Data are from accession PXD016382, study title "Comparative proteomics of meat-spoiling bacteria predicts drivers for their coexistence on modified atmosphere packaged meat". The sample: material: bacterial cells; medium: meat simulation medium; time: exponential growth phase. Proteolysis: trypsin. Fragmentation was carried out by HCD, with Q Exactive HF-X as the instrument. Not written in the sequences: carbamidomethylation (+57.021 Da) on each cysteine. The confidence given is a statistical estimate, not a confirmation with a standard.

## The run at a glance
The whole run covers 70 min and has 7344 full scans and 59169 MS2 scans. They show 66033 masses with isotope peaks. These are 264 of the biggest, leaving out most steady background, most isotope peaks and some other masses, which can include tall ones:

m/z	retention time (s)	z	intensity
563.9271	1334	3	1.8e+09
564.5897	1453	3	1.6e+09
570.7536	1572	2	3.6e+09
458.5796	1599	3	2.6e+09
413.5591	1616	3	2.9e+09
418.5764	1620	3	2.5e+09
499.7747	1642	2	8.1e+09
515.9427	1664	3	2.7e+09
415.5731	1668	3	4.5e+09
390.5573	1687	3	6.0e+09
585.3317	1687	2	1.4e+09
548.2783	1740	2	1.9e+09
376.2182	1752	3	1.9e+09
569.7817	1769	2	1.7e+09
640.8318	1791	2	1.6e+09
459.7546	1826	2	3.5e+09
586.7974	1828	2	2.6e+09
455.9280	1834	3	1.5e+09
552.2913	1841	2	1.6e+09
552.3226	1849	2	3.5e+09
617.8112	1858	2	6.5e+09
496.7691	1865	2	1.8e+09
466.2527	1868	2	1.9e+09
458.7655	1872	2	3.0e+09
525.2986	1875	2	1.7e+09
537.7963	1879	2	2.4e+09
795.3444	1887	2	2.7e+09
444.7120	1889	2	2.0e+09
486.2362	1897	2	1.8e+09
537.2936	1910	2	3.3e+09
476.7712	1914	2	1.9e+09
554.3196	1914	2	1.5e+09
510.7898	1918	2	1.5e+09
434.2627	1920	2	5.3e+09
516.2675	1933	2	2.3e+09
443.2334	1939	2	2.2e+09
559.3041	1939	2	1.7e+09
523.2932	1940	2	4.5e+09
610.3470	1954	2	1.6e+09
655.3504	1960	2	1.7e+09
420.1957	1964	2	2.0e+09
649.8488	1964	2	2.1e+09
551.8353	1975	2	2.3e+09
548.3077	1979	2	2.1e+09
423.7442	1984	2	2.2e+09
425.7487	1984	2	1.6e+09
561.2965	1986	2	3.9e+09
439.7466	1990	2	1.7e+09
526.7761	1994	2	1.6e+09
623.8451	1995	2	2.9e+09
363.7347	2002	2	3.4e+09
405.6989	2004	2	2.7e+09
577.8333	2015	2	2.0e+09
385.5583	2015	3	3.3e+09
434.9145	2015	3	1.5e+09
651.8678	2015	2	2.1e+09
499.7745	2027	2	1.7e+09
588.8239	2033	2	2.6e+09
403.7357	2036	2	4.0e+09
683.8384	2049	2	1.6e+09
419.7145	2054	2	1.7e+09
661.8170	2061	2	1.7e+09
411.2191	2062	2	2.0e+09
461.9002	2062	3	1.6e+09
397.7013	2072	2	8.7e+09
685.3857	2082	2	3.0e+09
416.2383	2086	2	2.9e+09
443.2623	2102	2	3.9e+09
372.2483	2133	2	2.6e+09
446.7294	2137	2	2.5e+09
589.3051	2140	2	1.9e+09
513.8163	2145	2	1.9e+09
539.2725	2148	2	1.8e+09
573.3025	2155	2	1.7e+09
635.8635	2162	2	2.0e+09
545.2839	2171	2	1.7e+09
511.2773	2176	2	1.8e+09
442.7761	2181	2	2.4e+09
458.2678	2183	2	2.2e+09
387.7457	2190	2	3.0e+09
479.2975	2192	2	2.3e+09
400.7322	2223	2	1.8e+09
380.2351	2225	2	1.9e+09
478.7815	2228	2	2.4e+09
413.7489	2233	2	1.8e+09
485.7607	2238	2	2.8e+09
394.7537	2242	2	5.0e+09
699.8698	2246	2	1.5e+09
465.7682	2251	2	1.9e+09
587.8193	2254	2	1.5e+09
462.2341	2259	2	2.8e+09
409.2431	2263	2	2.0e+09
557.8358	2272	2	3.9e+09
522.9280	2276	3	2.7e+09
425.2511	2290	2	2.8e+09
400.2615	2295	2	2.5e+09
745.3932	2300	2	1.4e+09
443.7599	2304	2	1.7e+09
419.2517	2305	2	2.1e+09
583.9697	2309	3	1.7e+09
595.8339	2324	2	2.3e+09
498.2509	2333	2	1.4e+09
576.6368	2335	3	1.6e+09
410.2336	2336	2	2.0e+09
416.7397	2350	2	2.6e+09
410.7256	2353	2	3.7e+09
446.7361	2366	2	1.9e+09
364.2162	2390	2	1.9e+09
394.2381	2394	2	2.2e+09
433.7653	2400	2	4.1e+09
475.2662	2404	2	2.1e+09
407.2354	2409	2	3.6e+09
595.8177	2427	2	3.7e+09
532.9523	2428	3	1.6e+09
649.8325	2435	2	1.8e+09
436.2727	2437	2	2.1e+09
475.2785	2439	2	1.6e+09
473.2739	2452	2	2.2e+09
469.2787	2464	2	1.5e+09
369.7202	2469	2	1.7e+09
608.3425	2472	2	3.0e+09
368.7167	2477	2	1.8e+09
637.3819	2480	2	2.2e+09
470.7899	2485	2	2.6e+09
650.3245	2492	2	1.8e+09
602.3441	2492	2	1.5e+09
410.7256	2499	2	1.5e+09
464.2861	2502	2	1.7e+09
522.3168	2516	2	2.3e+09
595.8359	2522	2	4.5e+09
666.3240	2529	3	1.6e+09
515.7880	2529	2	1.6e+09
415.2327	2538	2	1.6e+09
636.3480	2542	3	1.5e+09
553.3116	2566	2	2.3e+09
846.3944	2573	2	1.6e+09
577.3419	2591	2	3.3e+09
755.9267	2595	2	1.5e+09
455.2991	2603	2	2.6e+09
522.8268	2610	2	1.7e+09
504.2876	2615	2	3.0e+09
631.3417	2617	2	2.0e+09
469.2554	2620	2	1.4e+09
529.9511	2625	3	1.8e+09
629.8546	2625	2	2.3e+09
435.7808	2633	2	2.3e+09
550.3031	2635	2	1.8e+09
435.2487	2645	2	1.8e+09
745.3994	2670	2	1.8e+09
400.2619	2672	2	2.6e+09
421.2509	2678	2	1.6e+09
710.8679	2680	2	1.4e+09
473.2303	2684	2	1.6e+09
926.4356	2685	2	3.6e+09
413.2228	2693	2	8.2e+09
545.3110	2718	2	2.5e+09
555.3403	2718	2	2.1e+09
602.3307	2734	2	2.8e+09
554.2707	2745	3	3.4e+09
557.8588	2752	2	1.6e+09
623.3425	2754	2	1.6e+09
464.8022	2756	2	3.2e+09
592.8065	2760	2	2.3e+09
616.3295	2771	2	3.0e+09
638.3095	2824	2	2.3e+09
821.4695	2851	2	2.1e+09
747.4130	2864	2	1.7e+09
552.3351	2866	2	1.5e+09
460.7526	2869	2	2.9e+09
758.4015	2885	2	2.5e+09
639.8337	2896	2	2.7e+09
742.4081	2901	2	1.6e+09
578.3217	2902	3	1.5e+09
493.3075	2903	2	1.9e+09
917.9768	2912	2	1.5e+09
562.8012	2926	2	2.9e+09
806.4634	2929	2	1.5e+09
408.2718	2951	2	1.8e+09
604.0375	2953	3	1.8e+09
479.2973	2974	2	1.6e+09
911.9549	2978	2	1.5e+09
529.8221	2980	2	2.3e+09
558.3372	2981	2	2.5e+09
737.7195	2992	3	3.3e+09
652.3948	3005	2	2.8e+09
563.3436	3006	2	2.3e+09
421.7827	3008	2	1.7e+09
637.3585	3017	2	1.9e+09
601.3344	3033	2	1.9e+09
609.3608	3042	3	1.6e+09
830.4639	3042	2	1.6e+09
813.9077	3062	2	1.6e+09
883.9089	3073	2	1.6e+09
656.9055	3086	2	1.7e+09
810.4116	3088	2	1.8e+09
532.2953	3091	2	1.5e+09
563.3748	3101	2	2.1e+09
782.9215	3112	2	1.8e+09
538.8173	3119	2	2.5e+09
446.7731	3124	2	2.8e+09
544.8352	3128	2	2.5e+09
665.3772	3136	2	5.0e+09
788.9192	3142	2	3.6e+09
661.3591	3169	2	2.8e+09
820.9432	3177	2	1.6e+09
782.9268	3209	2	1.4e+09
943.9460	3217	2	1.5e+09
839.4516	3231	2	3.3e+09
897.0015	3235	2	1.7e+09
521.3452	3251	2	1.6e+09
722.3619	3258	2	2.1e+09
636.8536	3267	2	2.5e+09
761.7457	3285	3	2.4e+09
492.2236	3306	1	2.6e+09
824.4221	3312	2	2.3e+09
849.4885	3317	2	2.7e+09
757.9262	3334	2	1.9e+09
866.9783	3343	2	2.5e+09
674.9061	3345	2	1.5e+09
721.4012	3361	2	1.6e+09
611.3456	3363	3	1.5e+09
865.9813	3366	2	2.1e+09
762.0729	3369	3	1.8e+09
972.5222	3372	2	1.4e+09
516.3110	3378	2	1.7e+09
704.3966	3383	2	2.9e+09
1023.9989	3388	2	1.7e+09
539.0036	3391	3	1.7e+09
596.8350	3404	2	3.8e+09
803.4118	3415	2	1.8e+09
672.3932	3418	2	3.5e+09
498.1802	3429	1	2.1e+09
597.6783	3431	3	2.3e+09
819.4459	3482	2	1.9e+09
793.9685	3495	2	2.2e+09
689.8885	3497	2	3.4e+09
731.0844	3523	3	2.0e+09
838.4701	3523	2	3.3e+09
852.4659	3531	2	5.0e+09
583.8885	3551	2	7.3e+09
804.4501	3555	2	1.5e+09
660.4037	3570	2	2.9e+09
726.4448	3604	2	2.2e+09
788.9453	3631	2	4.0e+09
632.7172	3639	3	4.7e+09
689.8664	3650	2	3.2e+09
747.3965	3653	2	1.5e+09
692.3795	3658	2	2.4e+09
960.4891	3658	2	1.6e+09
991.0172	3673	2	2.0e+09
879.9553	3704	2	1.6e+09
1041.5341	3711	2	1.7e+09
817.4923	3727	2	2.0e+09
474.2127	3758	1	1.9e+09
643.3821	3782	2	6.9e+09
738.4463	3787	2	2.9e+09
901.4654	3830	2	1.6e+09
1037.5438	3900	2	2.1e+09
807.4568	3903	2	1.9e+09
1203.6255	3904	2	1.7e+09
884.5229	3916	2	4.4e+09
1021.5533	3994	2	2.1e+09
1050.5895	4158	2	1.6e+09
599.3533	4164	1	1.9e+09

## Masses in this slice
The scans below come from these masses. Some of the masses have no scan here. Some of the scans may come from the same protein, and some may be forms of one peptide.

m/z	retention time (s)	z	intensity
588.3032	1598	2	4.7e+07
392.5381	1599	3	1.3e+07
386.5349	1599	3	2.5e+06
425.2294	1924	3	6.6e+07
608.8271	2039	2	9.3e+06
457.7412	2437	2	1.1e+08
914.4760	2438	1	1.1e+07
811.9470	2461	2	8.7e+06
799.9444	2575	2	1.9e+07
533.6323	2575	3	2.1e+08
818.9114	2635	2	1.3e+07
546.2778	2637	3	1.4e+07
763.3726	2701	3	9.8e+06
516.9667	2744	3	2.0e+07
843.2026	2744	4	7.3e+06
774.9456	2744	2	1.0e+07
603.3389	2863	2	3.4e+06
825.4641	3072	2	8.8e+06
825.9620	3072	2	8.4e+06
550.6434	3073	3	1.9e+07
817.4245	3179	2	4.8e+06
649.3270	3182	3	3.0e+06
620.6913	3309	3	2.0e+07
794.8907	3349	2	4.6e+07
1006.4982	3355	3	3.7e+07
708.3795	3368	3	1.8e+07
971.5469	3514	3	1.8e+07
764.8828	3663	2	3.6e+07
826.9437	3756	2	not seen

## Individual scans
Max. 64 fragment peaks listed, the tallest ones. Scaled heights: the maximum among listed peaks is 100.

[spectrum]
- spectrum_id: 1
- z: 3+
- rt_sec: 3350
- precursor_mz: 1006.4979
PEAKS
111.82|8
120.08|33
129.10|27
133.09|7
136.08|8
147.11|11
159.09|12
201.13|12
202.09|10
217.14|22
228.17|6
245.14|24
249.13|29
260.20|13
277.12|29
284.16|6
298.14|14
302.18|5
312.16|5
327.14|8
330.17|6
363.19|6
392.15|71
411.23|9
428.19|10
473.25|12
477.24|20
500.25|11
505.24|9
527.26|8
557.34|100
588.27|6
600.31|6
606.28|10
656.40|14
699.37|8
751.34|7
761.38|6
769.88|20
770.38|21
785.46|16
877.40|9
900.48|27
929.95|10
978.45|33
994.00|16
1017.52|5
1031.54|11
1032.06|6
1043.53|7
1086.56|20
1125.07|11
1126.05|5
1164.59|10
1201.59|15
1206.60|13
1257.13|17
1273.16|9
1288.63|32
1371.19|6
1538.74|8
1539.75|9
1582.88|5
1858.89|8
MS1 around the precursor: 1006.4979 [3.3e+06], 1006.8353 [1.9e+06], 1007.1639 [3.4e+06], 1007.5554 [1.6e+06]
Annotation:
120.08,F immonium
129.10,y1-H2O
136.08,Y immonium
147.11,y1
159.09,W immonium
201.13,int. TV
228.17,int. VK
249.13,a2
260.20,y2
277.12,b2
298.14,int. PAE
312.16,int. DIT-H2O
327.14,int. YY
330.17,int. DIT
392.15,b3
411.23,int. PAEI
428.19,int. TYY
477.24,a4
505.24,b4
527.26,int. TYYV
557.34,y5
588.27,b5-H2O
606.28,b5
751.34,b6-H2O
785.46,y7
900.48,y8
929.95,y17^2
994.00,y18^2
1043.53,y19^2
1086.56,y9
1125.07,y20^2
1201.59,y10
1206.60,y21^2
1257.13,y22^2
1288.63,y11
1371.19,y24^2
1858.89,y17
Plausible peptides: {"FEDITYYVKPSEGTVSDWDEVPAEIK": "99%"}
Source protein: Fe-S cluster assembly protein SufB (sufB, A0A1D2KL64)

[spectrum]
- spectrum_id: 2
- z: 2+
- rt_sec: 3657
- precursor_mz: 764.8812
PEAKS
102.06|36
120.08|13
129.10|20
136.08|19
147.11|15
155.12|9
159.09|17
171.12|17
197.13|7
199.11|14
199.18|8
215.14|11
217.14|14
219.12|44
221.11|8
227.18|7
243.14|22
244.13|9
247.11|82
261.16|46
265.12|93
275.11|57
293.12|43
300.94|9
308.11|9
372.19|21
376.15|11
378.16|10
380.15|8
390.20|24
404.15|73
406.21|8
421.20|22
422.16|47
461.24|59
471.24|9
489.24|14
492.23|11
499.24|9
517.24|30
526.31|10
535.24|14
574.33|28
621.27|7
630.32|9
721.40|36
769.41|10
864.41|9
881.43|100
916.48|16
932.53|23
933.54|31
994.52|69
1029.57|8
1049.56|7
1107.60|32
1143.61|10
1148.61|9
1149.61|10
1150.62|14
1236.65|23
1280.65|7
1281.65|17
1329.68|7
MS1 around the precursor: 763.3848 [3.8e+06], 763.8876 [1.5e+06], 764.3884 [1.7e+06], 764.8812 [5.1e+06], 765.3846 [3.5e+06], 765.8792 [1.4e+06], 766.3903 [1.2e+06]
Annotation:
102.06,a1
120.08,F immonium
129.10,y1-H2O
136.08,Y immonium
147.11,y1
199.18,int. LL-CO
215.14,int. EL-CO
227.18,int. LL
243.14,int. EL
244.13,y2-NH3
261.16,y2
265.12,a2
275.11,b2-H2O
293.12,b2
308.11,int. CF
372.19,y3-H2O
390.20,y3
404.15,b3-H2O
406.21,int. YEL
421.20,int. LCF
422.16,b3
461.24,y4
492.23,int. CFLA
517.24,b4-H2O
535.24,b4
574.33,y5
630.32,b5-H2O
721.40,y6
864.41,y7-NH3
881.43,y7
994.52,y8
1107.60,y9
1236.65,y10
Plausible peptides: {"EYELLCFLAENK": "99%"}
Source protein: DNA-binding response regulator (phoP, A0A1D2KWI1)

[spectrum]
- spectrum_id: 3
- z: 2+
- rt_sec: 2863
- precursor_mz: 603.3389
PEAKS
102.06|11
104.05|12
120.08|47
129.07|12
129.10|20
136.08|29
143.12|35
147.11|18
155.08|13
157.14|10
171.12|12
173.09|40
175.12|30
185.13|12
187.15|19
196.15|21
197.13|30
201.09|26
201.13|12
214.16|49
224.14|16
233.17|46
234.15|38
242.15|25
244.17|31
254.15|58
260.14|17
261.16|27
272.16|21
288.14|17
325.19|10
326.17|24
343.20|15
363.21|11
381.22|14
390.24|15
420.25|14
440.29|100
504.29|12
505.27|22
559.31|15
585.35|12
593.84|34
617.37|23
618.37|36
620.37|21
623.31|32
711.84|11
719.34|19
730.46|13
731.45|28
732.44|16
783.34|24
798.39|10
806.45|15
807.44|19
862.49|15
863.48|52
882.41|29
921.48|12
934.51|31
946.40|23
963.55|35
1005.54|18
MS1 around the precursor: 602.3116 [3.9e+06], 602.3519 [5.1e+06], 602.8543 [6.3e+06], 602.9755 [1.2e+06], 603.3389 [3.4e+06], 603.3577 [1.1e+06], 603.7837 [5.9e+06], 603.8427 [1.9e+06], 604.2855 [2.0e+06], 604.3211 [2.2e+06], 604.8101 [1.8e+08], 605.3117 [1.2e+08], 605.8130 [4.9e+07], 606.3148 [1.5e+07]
Annotation:
129.10,y1-H2O
147.11,y1
234.15,y2
244.17,a3
254.15,b3-H2O
272.16,b3
325.19,b4-H2O
343.20,b4
420.25,y4
620.37,y6
806.45,y7
863.48,y8
934.51,y9
Plausible peptides: {"GTLAGWTVSVSK": "95%"}
Source protein: WxL domain-containing protein (CNY62_07770, A0A1D2KBM1)
Further peaks fit a co-eluting peptide: QLTMIINGVSK, 2+, precursor 602.35. Ions: b2 242.15, y4 390.24, y5 504.29, y6 617.37, y7 730.46

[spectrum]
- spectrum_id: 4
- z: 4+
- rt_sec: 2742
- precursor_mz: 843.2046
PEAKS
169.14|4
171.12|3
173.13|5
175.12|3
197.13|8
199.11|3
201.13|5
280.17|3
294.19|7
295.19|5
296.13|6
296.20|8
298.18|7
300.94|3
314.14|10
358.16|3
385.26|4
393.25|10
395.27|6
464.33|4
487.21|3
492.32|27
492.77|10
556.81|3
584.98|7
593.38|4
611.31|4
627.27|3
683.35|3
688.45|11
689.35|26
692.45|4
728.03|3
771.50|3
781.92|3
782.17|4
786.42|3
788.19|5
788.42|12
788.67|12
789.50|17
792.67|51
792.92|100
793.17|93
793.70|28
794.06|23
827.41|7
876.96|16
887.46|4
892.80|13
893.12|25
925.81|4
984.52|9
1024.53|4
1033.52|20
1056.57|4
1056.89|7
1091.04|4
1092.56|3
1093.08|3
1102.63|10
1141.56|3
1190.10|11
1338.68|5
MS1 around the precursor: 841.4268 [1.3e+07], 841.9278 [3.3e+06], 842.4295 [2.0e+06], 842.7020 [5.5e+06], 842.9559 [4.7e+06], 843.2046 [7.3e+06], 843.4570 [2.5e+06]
Annotation:
173.13,a2
175.12,y1
201.13,b2
280.17,b3-H2O
294.19,int. PPV
296.13,int. PTD-H2O
296.20,int. PVV
298.18,b3
314.14,int. PTD
385.26,y3
393.25,int. PPVV
395.27,int. PVVV
492.32,int. PPVVV
492.77,y9^2
556.81,y10^2
584.98,y16^3
593.38,b6
611.31,int. PVTPTD
627.27,int. PTDPTD
689.35,y19^3
692.45,b7
786.42,y7
789.50,b8
792.67,y30^4
792.92,y30^4 iso1
793.17,y30^4 iso2
827.41,y23^3
876.96,y16^2
892.80,y25^3
925.81,y26^3
984.52,y9
1024.53,y19-H2O^2
1033.52,y19^2
1091.04,y20^2
1141.56,y21^2
1190.10,y22^2
1338.68,y25^2
Plausible peptides: {"VTPPVVVPVTPTDPTDPNKEGDKPTGNTEPLR with an M+2 precursor": "90%"}
Source protein: WxL domain-containing protein (CNY62_07770, A0A1D2KBM1)

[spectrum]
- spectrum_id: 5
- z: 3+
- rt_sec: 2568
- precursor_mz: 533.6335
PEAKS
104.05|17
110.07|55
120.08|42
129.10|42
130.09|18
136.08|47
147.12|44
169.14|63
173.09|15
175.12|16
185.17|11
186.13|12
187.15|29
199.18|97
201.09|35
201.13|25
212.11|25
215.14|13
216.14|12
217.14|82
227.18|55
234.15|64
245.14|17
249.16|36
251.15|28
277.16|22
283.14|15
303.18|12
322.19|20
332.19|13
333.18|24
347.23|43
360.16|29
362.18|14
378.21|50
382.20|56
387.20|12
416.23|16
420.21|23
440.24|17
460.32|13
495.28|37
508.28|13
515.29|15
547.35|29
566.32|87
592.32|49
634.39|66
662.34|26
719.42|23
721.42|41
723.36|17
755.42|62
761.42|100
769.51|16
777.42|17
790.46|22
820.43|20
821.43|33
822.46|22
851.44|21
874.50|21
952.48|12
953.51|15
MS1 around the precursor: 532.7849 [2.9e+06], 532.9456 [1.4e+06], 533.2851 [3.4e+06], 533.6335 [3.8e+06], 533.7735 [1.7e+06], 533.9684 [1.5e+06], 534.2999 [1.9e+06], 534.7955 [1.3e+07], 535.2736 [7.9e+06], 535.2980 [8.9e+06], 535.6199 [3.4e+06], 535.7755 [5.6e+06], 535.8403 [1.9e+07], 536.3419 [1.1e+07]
Annotation:
104.05,M immonium
110.07,H immonium
129.10,y1-H2O
130.09,y1-NH3
147.12,y1
216.14,y2-H2O
217.14,a2
234.15,y2
245.14,b2
283.14,int. APN
322.19,int. HLA
332.19,b6^2
347.23,y3
382.20,b3
460.32,y4
495.28,b4
508.28,y10-H2O^2
547.35,y5
566.32,b5
634.39,y6
721.42,y7
777.42,b7
Plausible peptides: {"MIHLAPNTSSSIISK": "99%"}
Source protein: Fe-S cluster assembly protein SufB (sufB, A0A1D2KL64)

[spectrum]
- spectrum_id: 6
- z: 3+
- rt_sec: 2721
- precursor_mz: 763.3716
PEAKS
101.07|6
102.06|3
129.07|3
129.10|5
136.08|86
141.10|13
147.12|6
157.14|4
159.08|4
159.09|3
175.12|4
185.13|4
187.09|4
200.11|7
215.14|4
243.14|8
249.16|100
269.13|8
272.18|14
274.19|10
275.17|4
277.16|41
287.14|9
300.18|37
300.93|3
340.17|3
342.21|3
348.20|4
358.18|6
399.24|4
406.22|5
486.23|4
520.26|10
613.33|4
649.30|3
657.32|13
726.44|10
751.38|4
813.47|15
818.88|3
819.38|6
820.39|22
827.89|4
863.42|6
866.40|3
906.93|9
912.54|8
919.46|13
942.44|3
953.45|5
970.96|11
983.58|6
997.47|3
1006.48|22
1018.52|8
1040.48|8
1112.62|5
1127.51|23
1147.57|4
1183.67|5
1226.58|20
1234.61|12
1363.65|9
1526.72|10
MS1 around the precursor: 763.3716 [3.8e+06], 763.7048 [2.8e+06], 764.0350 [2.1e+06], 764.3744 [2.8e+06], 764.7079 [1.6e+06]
Annotation:
101.07,Q immonium
102.06,E immonium
129.07,int. AG
129.10,y1-H2O
136.08,Y immonium
147.12,y1
157.14,int. LA-CO
159.08,int. AS
185.13,int. LA
200.11,int. AQ
249.16,a2
269.13,int. SAQ-H2O
275.17,y2
277.16,b2
287.14,int. SAQ
348.20,b3
358.18,int. ASAQ
406.22,y3
520.26,y4
657.32,y5
818.88,y13-H2O^2
819.38,y13-NH3^2
820.39,y6
827.89,y13^2
863.42,y14^2
906.93,y15^2
919.46,y7
942.44,y16^2
970.96,y17^2
997.47,y18-H2O^2
1006.48,y18^2
1018.52,y8
1147.57,y9
1234.61,y10
1363.65,y11
1526.72,y12
Plausible peptides: {"YLAGASAQYESEVVYHNMQK": "99%"}
Source protein: Fe-S cluster assembly protein SufB (sufB, A0A1D2KL64)

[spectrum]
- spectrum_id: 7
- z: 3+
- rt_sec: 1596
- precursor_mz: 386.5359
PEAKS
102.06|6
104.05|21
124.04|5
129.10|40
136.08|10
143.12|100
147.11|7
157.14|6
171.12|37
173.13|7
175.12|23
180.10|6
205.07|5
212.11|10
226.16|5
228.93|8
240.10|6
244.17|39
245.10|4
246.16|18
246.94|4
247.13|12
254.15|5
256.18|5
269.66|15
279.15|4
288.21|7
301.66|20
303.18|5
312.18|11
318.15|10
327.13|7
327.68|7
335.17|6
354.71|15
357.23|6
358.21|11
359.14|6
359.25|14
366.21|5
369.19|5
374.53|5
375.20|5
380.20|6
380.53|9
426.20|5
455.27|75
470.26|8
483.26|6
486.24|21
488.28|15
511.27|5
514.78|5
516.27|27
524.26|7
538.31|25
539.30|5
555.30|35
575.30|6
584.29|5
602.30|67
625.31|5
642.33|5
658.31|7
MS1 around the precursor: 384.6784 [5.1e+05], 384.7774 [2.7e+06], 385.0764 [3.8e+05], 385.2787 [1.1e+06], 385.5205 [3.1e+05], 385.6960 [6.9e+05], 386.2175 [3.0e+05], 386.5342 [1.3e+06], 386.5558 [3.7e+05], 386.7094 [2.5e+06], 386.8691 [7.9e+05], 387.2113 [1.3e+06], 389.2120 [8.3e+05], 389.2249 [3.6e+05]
Annotation:
102.06,E immonium
104.05,M immonium
175.12,y1
246.16,y2
256.18,b2
357.23,a3
375.20,y3
380.53,parent-H2O^3
516.27,b4
555.30,y5
642.33,y6
Plausible peptides: {"RVEMSPT(-h2o)EAR": "80%", "RVEMSPTE(-h2o)AR": "10%"}
Too few site-determining ions to place the modification firmly.
Source protein: DNA-binding response regulator (phoP, A0A1D2KWI1)

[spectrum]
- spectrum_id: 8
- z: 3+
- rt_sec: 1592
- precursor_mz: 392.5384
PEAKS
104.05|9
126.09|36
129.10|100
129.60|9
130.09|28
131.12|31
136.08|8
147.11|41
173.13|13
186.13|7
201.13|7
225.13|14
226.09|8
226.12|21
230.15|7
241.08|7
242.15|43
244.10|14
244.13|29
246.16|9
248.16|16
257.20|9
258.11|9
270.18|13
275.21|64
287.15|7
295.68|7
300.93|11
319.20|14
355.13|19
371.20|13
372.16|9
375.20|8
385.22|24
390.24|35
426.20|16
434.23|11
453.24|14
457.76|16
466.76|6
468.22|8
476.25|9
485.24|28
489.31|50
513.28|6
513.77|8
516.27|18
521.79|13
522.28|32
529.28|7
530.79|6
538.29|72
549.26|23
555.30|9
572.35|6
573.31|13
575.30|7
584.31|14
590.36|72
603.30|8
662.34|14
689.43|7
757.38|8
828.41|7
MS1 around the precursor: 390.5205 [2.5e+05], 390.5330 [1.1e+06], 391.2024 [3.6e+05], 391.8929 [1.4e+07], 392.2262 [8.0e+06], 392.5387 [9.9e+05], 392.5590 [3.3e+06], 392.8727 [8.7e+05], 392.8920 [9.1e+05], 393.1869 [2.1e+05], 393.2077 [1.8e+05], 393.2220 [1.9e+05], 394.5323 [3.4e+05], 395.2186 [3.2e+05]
Annotation:
104.05,M immonium
246.16,y2
287.15,y5^2
375.20,y3
385.22,b3
476.25,y4
516.27,b4
555.30,y5-H2O
573.31,y5
575.30,a5
603.30,b5
Plausible peptides: {"RVEMSPTEAR": "90%"}
Source protein: DNA-binding response regulator (phoP, A0A1D2KWI1)

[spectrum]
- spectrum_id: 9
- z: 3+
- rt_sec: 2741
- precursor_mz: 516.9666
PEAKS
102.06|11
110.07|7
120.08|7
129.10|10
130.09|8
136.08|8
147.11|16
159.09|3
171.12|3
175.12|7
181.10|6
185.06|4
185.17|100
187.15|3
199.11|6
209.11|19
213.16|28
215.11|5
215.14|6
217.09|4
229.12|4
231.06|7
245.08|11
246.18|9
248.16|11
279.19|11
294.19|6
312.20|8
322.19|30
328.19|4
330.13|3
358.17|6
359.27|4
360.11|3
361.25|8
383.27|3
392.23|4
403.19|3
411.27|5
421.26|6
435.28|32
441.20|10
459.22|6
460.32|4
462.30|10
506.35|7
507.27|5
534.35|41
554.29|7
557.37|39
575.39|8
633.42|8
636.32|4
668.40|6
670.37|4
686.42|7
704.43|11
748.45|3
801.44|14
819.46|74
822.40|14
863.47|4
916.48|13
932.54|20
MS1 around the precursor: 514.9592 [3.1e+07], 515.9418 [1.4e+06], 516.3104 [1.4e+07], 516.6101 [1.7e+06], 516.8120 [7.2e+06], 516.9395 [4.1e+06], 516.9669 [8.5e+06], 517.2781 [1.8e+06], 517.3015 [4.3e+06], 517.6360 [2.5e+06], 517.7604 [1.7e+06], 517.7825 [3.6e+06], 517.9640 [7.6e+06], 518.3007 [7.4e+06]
Annotation:
102.06,E immonium
110.07,H immonium
129.10,y1-H2O
130.09,y1-NH3
147.11,y1
209.11,b2
246.18,y2
279.19,y5^2
294.19,int. PTI-H2O
312.20,int. PTI
322.19,b3
330.13,int. VDD
359.27,y3
360.11,int. DDE
411.27,int. PTIV
435.28,b4
460.32,y4
506.35,a5
534.35,b5
557.37,y5
633.42,b6
668.40,y6-H2O
686.42,y6
748.45,b7
801.44,y7
863.47,b8
916.48,y8
Plausible peptides: {"AHILVVDDEPTIVK": "99%"}
Source protein: DNA-binding response regulator (phoP, A0A1D2KWI1)

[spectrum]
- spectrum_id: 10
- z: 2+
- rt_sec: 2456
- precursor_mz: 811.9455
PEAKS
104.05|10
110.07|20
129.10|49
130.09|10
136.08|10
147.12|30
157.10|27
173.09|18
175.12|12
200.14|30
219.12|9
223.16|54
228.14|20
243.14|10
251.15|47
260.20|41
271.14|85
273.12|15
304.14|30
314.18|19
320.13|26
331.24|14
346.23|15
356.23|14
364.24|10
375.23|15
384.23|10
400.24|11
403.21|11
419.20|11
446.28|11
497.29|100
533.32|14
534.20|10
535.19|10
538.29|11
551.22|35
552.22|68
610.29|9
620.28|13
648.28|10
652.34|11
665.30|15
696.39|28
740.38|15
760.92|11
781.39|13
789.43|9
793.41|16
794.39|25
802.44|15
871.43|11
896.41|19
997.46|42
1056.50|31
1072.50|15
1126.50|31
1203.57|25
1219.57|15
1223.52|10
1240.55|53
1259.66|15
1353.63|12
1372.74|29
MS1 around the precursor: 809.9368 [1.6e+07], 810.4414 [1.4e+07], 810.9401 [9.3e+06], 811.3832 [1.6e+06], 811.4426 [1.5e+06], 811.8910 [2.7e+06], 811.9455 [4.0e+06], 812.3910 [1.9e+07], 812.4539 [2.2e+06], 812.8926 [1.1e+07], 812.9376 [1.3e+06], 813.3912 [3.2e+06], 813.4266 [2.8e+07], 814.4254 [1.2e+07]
Annotation:
104.05,M immonium
110.07,H immonium
129.10,y1-H2O
130.09,y1-NH3
147.12,y1
223.16,a2
251.15,b2
260.20,y2
346.23,b3-H2O
364.24,b3
1259.66,y11
1372.74,y12
Plausible peptides: {"HIIGLMQQQQGEIK": "90%"}
Source protein: ABC transporter (ATP-binding protein) (ecsA, A0A2X0QRP1)
Further peaks fit a co-eluting peptide: GVNLNETDENYDIK, 2+, precursor 812.39. Ions: b2 157.10, b3 271.14, y3 375.23, y4 538.29, y5 652.34, y6 781.39, y7 896.41, y8 997.46, y9 1126.50, y10 1240.55, y11 1353.63

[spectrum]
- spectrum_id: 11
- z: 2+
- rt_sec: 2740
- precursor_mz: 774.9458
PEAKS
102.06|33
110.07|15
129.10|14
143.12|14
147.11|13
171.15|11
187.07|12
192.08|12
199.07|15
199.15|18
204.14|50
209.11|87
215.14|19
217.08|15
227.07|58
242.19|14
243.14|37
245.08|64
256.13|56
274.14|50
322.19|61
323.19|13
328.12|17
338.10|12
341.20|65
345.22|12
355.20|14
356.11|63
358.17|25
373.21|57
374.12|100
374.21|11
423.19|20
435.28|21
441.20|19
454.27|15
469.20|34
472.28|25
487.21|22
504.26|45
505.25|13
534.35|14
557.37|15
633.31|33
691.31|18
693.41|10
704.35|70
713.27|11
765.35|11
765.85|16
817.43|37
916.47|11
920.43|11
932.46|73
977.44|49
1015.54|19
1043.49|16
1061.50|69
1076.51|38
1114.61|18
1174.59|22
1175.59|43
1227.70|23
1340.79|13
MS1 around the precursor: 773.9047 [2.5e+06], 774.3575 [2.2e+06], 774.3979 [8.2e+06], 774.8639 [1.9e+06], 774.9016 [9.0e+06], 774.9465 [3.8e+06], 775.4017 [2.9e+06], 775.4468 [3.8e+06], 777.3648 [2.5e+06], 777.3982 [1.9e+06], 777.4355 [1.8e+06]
The same neutral mass as scan 9, at another charge and at about the same time. Shared peaks include scan 9's b2, b3, b4, b5, y1, y5 and y8.
Annotation:
102.06,E immonium
110.07,H immonium
129.10,y1-H2O
147.11,y1
209.11,b2
322.19,b3
435.28,b4
534.35,b5
557.37,y5
916.47,y8
1015.54,y9
1114.61,y10
1227.70,y11
1340.79,y12
Plausible peptides: {"AHILVVDDEPTIVK": "99%"}
Source protein: DNA-binding response regulator (phoP, A0A1D2KWI1)
Further peaks fit a co-eluting peptide: SSVVVVGTQWGDEGK, 2+, precursor 774.40. Ions: y2 204.14, b3 274.14, b4 373.21, b5 472.28, y6 691.31, y8 920.43, y9 977.44, y10 1076.51, y11 1175.59

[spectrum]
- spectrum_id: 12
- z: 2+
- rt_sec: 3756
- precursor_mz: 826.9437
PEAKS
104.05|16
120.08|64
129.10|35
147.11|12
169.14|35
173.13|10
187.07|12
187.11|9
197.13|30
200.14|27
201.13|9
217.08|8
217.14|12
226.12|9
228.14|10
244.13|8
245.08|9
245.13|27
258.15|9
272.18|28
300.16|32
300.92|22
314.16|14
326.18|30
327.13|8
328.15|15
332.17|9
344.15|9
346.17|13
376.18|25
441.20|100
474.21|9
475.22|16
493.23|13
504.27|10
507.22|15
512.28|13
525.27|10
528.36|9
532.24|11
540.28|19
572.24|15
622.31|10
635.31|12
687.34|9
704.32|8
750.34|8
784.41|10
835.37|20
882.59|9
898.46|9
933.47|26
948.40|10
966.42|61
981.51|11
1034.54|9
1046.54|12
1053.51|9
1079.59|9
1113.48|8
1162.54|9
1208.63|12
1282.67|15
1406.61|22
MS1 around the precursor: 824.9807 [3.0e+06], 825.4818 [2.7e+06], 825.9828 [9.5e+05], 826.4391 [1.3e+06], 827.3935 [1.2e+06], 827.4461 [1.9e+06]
Annotation:
104.05,M immonium
129.10,y1-H2O
147.11,y1
314.16,b3-H2O
332.17,b3
525.27,y5
784.41,b7-H2O
1079.59,y10
1208.63,y11
Plausible peptides: {"MSLLEVENLVGGYTK": "85%"}
Source protein: ABC transporter (ATP-binding protein) (ecsA, A0A2X0QRP1)

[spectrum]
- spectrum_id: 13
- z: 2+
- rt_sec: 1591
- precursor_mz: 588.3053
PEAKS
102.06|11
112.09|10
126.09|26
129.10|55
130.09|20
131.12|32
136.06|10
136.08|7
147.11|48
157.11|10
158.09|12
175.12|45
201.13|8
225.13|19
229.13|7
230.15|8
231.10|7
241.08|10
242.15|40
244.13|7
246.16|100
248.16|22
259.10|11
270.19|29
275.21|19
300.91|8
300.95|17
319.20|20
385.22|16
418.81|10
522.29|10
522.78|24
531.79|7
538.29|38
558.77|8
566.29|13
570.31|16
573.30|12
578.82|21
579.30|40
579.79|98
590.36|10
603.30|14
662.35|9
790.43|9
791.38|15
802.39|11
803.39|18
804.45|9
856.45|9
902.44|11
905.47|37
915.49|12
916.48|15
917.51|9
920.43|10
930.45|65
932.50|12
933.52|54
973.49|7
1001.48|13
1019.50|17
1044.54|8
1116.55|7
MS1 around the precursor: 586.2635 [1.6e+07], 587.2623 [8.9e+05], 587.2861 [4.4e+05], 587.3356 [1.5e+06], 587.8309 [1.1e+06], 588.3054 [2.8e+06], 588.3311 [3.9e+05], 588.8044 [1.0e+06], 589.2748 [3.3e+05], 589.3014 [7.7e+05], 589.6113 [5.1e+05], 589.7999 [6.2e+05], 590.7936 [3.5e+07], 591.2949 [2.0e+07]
The same neutral mass as scan 8, in a different charge state and at about the same time. The peaks in common include that scan's b3, b5, y2 and y5.
Annotation:
102.06,E immonium
112.09,R-NH3 immonium
157.11,y1-H2O
158.09,y1-NH3
175.12,y1
229.13,y2-NH3
246.16,y2
385.22,b3
573.30,y5
579.30,parent-H2O^2
579.79,parent-NH3^2
603.30,b5
791.38,y7
920.43,y8
930.45,b8
973.49,a9
1001.48,b9
1019.50,y9
Plausible peptides: {"RVEMSPTEAR": "99%"}
Source protein: DNA-binding response regulator (phoP, A0A1D2KWI1)

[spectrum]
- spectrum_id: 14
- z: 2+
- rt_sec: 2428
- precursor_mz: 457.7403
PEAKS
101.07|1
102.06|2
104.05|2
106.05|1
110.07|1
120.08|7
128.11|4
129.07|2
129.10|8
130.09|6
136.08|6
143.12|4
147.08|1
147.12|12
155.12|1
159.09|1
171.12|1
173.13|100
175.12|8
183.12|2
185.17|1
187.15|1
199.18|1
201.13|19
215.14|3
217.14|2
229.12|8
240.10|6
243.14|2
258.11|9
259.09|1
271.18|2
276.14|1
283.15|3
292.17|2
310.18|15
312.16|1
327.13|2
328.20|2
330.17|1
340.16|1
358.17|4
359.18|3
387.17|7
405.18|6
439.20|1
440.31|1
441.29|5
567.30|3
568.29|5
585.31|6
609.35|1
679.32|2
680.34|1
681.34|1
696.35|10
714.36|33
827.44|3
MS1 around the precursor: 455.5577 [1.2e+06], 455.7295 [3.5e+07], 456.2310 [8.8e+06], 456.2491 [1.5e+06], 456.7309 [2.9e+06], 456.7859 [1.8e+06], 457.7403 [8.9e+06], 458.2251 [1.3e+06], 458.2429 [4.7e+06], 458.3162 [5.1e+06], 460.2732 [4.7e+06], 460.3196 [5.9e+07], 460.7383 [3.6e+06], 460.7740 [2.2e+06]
Annotation:
101.07,Q immonium
102.06,E immonium
120.08,F immonium
129.10,y1-H2O
130.09,y1-NH3
136.08,Y immonium
147.12,y1
173.13,a2
183.12,b2-H2O
201.13,b2
215.14,int. LE-CO
240.10,int. EQ-H2O
243.14,int. LE
258.11,int. EQ
276.14,int. QF
292.17,y2-H2O
310.18,y2
312.16,b3-H2O
330.17,b3
387.17,int. EQF-H2O
405.18,int. EQF
439.20,int. QFY
567.30,y4-H2O
568.29,y4-NH3
585.31,y4
696.35,y5-H2O
714.36,y5
827.44,y6
Plausible peptides: {"SLEQFYK": "98%"}
Source protein: Fe-S cluster assembly protein SufB (sufB, A0A1D2KL64)

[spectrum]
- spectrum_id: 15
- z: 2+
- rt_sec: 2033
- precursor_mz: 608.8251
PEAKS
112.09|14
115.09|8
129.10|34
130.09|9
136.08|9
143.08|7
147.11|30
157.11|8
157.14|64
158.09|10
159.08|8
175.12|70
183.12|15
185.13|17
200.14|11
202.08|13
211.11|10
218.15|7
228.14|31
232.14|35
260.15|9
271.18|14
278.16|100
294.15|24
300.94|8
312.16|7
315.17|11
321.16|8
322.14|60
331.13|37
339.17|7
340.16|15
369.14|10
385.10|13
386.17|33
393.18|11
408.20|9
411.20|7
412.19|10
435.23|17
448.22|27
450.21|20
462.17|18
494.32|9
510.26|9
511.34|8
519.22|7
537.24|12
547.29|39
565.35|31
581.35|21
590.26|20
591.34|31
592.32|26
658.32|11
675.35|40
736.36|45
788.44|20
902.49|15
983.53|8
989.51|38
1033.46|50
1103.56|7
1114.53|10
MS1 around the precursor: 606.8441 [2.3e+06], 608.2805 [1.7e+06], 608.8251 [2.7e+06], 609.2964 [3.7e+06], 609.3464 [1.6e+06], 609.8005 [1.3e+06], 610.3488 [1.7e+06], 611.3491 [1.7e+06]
Annotation:
112.09,R-NH3 immonium
158.09,y1-NH3
175.12,y1
200.14,a2
211.11,b2-NH3
228.14,b2
232.14,y2
315.17,b3
412.19,b4-NH3
448.22,y4
547.29,y5
658.32,y6-NH3
675.35,y6
788.44,y7
902.49,y8
989.51,y9
1103.56,y10
Plausible peptides: {"LNSNLQVTDGR": "99%"}
Source protein: WxL domain-containing protein (CNY62_07770, A0A1D2KBM1)

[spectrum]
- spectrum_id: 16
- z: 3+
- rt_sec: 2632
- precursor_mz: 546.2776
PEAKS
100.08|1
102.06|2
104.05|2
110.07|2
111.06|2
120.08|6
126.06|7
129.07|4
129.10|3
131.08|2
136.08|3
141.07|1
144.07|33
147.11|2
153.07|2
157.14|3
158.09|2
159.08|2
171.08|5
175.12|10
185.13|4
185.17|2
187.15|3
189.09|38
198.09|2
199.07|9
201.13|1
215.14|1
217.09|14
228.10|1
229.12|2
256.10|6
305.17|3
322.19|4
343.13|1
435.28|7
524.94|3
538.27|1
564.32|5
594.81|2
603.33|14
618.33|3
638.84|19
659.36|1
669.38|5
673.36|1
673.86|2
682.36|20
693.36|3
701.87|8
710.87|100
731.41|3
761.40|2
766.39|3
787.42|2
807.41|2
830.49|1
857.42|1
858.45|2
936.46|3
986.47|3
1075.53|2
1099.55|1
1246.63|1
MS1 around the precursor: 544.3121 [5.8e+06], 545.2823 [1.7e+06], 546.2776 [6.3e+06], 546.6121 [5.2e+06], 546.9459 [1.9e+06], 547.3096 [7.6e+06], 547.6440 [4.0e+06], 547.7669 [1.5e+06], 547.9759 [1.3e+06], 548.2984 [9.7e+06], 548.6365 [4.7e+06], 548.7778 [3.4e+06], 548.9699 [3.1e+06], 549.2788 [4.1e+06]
Annotation:
102.06,E immonium
120.08,F immonium
131.08,int. TG-CO
141.07,int. TG-H2O
157.14,int. AL-CO
158.09,y1-NH3
159.08,int. TG
175.12,y1
185.13,int. AL
189.09,a2
199.07,b2-H2O
217.09,b2
256.10,b3-H2O
305.17,y2-NH3
322.19,y2
343.13,b4-H2O
435.28,y3
538.27,y8-NH3^2
564.32,y4
594.81,y9-NH3^2
603.33,y9^2
638.84,y10^2
673.36,y11-H2O^2
673.86,y11-H2O^2 iso1
682.36,y11^2
693.36,y5
701.87,y12-H2O^2
710.87,y12^2
761.40,y13^2
807.41,y6
936.46,y7
1075.53,y8-NH3
Plausible peptides: {"DTGSALRENEELFR": "99%"}
Source protein: Fe-S cluster assembly protein SufB (sufB, A0A1D2KL64)

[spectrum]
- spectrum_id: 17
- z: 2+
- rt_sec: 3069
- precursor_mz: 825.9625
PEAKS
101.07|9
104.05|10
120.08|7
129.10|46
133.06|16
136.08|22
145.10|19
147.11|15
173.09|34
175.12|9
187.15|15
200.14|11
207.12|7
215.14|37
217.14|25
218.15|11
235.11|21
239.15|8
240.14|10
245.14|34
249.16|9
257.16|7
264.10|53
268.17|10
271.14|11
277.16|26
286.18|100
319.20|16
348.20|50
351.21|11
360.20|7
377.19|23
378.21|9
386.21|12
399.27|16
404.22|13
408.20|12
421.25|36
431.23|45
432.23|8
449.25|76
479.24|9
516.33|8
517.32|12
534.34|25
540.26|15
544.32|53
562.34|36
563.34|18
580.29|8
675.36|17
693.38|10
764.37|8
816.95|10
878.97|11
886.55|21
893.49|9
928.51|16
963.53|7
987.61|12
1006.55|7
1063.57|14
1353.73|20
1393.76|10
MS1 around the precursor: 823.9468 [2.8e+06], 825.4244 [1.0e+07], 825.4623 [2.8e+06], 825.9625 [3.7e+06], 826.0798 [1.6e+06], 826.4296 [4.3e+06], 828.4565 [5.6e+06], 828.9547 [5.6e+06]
Annotation:
101.07,Q immonium
104.05,M immonium
129.10,y1-H2O
136.08,Y immonium
147.11,y1
200.14,y2-H2O
218.15,y2
239.15,b2-H2O
240.14,b2-NH3
257.16,b2
319.20,y3
386.21,b3
479.24,b8-NH3^2
764.37,b6
816.95,parent-NH3^2
886.55,y8
987.61,y9
1393.76,y12
Plausible peptides: {"KQENYTPILMLTAK with an M+1 precursor": "90%"}
Source protein: DNA-binding response regulator (phoP, A0A1D2KWI1)

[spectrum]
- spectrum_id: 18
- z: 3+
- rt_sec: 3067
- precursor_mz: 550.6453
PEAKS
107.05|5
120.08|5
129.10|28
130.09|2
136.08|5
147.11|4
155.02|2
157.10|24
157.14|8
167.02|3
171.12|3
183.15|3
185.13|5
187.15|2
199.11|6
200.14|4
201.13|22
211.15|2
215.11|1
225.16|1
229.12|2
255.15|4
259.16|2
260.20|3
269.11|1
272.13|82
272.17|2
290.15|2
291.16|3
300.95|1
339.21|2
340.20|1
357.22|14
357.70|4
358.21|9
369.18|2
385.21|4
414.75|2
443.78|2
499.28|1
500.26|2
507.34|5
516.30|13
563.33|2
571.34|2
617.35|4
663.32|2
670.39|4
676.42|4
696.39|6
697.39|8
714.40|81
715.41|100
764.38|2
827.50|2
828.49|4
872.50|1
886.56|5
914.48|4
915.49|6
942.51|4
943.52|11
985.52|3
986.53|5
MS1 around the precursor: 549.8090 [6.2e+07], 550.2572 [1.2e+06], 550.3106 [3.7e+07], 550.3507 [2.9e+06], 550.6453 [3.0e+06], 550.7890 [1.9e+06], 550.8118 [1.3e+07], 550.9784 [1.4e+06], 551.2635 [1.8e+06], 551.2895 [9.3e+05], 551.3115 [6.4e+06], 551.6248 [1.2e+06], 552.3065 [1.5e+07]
Annotation:
120.08,b2-H2O^2
129.10,y1-H2O
130.09,y1-NH3
136.08,Y immonium
147.11,y1
200.14,y2-H2O
201.13,y2-NH3
358.21,a3
369.18,b3-NH3
443.78,y8^2
500.26,b4
563.33,y5
663.32,b5
676.42,y6
697.39,y12^2
764.38,b6
886.56,y8
Plausible peptides: {"KQENYTPILMLTAK": "90%"}
Source protein: DNA-binding response regulator (phoP, A0A1D2KWI1)
Further peaks fit a co-eluting peptide: GVDIPTPFPR, 2+, precursor 549.81. Ions: b2 157.10, b3 272.13, y2 272.17, b4 385.21, y4 516.30, y5 617.35, y6 714.40, y7 827.50

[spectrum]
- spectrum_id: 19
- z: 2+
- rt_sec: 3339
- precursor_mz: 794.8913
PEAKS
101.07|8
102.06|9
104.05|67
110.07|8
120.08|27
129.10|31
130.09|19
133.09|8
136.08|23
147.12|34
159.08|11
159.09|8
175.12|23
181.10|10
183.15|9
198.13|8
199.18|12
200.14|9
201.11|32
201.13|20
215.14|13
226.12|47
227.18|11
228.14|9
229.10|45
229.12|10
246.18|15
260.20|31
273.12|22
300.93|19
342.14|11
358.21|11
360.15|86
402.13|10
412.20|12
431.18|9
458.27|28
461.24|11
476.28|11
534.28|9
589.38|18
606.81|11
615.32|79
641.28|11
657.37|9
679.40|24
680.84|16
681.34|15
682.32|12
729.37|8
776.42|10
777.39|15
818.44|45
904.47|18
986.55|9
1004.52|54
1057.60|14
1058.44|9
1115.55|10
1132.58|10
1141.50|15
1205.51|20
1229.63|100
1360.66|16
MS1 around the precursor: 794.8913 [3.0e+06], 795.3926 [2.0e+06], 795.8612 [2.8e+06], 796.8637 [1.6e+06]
Annotation:
101.07,Q immonium
102.06,E immonium
104.05,M immonium
129.10,y1-H2O
130.09,y1-NH3
147.12,y1
159.09,W immonium
198.13,int. PQ-CO
201.11,a2
201.13,int. LS
226.12,int. PQ
229.10,b2
229.12,int. DL
260.20,y2
342.14,b3-H2O
360.15,b3
412.20,int. PQW
458.27,y4-H2O
476.28,y4
606.81,y11-NH3^2
615.32,y11^2
641.28,int. PQWGGD
680.84,y12^2
729.37,y13^2
818.44,y8
1004.52,y9
1115.55,y10-NH3
1132.58,y10
1229.63,y11
1360.66,y12
Plausible peptides: {"MPMPQWGGDLSELK": "99%"}
Source protein: Fe-S cluster assembly protein SufB (sufB, A0A1D2KL64)

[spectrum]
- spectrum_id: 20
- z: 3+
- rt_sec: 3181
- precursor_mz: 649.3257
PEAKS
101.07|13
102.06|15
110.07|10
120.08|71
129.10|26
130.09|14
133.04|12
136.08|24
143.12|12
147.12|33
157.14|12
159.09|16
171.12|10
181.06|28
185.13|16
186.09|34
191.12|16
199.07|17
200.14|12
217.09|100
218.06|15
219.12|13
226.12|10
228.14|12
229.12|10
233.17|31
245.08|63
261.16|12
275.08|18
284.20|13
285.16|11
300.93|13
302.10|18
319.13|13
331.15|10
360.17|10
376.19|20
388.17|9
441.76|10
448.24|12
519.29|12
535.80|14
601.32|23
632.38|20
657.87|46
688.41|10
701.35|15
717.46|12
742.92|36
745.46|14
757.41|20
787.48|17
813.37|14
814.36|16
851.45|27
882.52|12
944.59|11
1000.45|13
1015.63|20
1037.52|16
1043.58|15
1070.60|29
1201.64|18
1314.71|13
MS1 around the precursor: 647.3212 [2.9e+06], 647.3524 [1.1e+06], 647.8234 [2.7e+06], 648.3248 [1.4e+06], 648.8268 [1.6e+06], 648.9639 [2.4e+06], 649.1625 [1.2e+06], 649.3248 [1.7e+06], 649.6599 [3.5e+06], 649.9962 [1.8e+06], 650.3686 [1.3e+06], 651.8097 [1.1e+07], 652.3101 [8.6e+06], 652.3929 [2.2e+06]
Annotation:
102.06,E immonium
110.07,H immonium
129.10,y1-H2O
130.09,y1-NH3
133.04,C(cam) immonium
147.12,y1
217.09,a2
245.08,b2
275.08,int. GCG
284.20,int. GIL
302.10,b3
331.15,int. CGI
388.17,int. GCGI
441.76,y8^2
448.24,y4
519.29,y5
535.80,y10^2
601.32,y11^2
657.87,y12^2
742.92,y14^2
745.46,y7
851.45,y16^2
882.52,y8
1070.60,y10
1201.64,y11
1314.71,y12
Plausible peptides: {"DEGCGILMSTHILATAEK": "99%"}
Source protein: ABC transporter (ATP-binding protein) (ecsA, A0A2X0QRP1)

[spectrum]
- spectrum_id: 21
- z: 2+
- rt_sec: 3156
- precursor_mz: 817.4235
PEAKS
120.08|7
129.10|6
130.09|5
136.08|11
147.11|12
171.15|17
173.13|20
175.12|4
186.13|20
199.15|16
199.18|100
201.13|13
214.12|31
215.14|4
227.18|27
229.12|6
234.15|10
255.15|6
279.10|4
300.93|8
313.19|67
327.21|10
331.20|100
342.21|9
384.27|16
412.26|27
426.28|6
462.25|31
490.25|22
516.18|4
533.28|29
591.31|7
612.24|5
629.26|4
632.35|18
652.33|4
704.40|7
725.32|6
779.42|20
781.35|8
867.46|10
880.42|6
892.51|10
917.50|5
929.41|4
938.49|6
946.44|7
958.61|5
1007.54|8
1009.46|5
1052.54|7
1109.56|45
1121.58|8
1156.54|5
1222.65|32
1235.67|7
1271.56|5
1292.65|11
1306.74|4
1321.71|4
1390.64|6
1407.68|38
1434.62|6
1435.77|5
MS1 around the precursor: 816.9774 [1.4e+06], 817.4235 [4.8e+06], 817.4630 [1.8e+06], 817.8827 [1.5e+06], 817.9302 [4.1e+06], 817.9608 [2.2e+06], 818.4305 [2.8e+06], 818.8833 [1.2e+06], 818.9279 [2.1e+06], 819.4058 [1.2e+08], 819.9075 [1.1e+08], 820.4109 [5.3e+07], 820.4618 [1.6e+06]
Annotation:
120.08,F immonium
129.10,y1-H2O
130.09,y1-NH3
147.11,y1
199.18,a2
227.18,b2
229.12,int. ID
234.15,y2
313.19,y3-H2O
331.20,y3
342.21,b3
462.25,y4
533.28,y5
632.35,y6
725.32,b7-NH3
779.42,y7
892.51,y8
1007.54,y9
1121.58,y10
1292.65,y12
1390.64,y13-NH3
1407.68,y13
Plausible peptides: {"IIDGNNDLFVAMPSK": "90%"}
Source protein: Putative septation protein SpoVG (spoVG, A0A2X0PUR9)
Further peaks fit a co-eluting peptide: SIYDFEVTEMSGEK, 2+, precursor 817.88. Ions: b2 201.13, y8 880.42, y9 1009.46, y10 1156.54, y11 1271.56, y12 1434.62

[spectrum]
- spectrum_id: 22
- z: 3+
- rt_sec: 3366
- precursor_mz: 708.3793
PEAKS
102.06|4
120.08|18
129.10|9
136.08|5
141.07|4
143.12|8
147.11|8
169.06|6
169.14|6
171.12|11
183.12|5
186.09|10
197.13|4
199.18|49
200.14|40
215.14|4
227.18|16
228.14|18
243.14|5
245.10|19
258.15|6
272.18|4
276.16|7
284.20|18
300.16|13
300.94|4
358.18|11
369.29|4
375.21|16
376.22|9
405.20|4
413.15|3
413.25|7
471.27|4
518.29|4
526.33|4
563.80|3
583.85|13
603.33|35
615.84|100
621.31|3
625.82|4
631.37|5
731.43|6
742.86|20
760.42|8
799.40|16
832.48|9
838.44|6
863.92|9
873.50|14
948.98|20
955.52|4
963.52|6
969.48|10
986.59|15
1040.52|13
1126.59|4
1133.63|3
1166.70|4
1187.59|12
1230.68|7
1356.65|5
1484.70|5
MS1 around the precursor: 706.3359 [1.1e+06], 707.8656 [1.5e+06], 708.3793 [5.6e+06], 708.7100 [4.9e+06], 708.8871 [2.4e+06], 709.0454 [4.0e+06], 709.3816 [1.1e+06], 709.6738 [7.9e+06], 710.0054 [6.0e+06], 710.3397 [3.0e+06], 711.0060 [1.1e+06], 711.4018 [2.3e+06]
Annotation:
102.06,E immonium
120.08,F immonium
136.08,Y immonium
199.18,a2
227.18,b2
272.18,y2
284.20,b3
300.16,int. GLE
413.25,int. IGLE
526.33,b5
563.80,y9^2
603.33,y5
621.31,y10^2
731.43,y6
742.86,y13^2
799.40,y14^2
832.48,y7
863.92,y15^2
948.98,y17^2
963.52,y8
1126.59,y9
1356.65,y11
1484.70,y13
Plausible peptides: {"IIGLELGADDYMTKPFSPR": "99%"}
Source protein: DNA-binding response regulator (phoP, A0A1D2KWI1)
Further peaks fit a co-eluting peptide: ANPM(ox)IIELLEEK, 2+, precursor 708.39. Ions: y1 147.11, b2 186.09, y2 276.16, y3 405.20, y4 518.29, y5 631.37, y6 760.42, y7 873.50, y8 986.59, y9 1133.63, y10 1230.68

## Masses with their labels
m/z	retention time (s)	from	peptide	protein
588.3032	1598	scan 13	RVEMSPTEAR	phoP
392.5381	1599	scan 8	RVEMSPTEAR	phoP
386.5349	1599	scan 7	RVEMSPT(-h2o)EAR (site uncertain)	phoP
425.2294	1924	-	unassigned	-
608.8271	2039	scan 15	LNSNLQVTDGR	WxL domain-containing protein (A0A1D2KBM1)
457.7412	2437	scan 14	SLEQFYK	sufB
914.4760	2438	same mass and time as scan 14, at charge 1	SLEQFYK	sufB
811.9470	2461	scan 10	HIIGLMQQQQGEIK	ecsA
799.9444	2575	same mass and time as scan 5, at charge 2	MIHLAPNTSSSIISK	sufB
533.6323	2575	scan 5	MIHLAPNTSSSIISK	sufB
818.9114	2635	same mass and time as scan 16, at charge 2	DTGSALRENEELFR	sufB
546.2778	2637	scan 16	DTGSALRENEELFR	sufB
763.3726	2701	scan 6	YLAGASAQYESEVVYHNMQK	sufB
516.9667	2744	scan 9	AHILVVDDEPTIVK	phoP
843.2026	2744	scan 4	VTPPVVVPVTPTDPTDPNKEGDKPTGNTEPLR with an M+2 precursor	WxL domain-containing protein (A0A1D2KBM1)
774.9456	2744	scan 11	AHILVVDDEPTIVK	phoP
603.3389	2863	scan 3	GTLAGWTVSVSK	WxL domain-containing protein (A0A1D2KBM1)
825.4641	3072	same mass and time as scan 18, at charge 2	KQENYTPILMLTAK	phoP
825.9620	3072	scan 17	KQENYTPILMLTAK with an M+1 precursor	phoP
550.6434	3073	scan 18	KQENYTPILMLTAK	phoP
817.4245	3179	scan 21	IIDGNNDLFVAMPSK	spoVG
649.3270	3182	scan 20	DEGCGILMSTHILATAEK	ecsA
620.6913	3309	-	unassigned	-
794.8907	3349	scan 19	MPMPQWGGDLSELK	sufB
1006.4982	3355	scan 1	FEDITYYVKPSEGTVSDWDEVPAEIK	sufB
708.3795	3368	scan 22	IIGLELGADDYMTKPFSPR	phoP
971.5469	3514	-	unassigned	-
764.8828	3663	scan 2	EYELLCFLAENK	phoP
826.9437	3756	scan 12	MSLLEVENLVGGYTK	ecsA

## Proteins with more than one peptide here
- Scans 1, 5, 6, 14, 16 and 19: 6 peptides of Fe-S cluster assembly protein SufB (sufB, A0A1D2KL64). These scans cover residues 54-100, 115-134, 145-158 and 331-345 of its 465 residues.
- Scans 2, 7, 8, 9, 11, 13, 17, 18 and 22: 5 peptides of DNA-binding response regulator (phoP, A0A1D2KWI1). These scans cover residues 2-15, 69-82, 89-107, 119-128 and 164-175 of its 235 residues.
- Scans 3, 4 and 15: 3 peptides of WxL domain-containing protein (CNY62_07770, A0A1D2KBM1). These scans cover residues 47-78 and 104-126 of its 226 residues.
- Scans 10, 12 and 20: 3 peptides of ABC transporter (ATP-binding protein) (ecsA, A0A2X0QRP1). These scans cover residues 7-21, 54-67 and 188-205 of its 254 residues.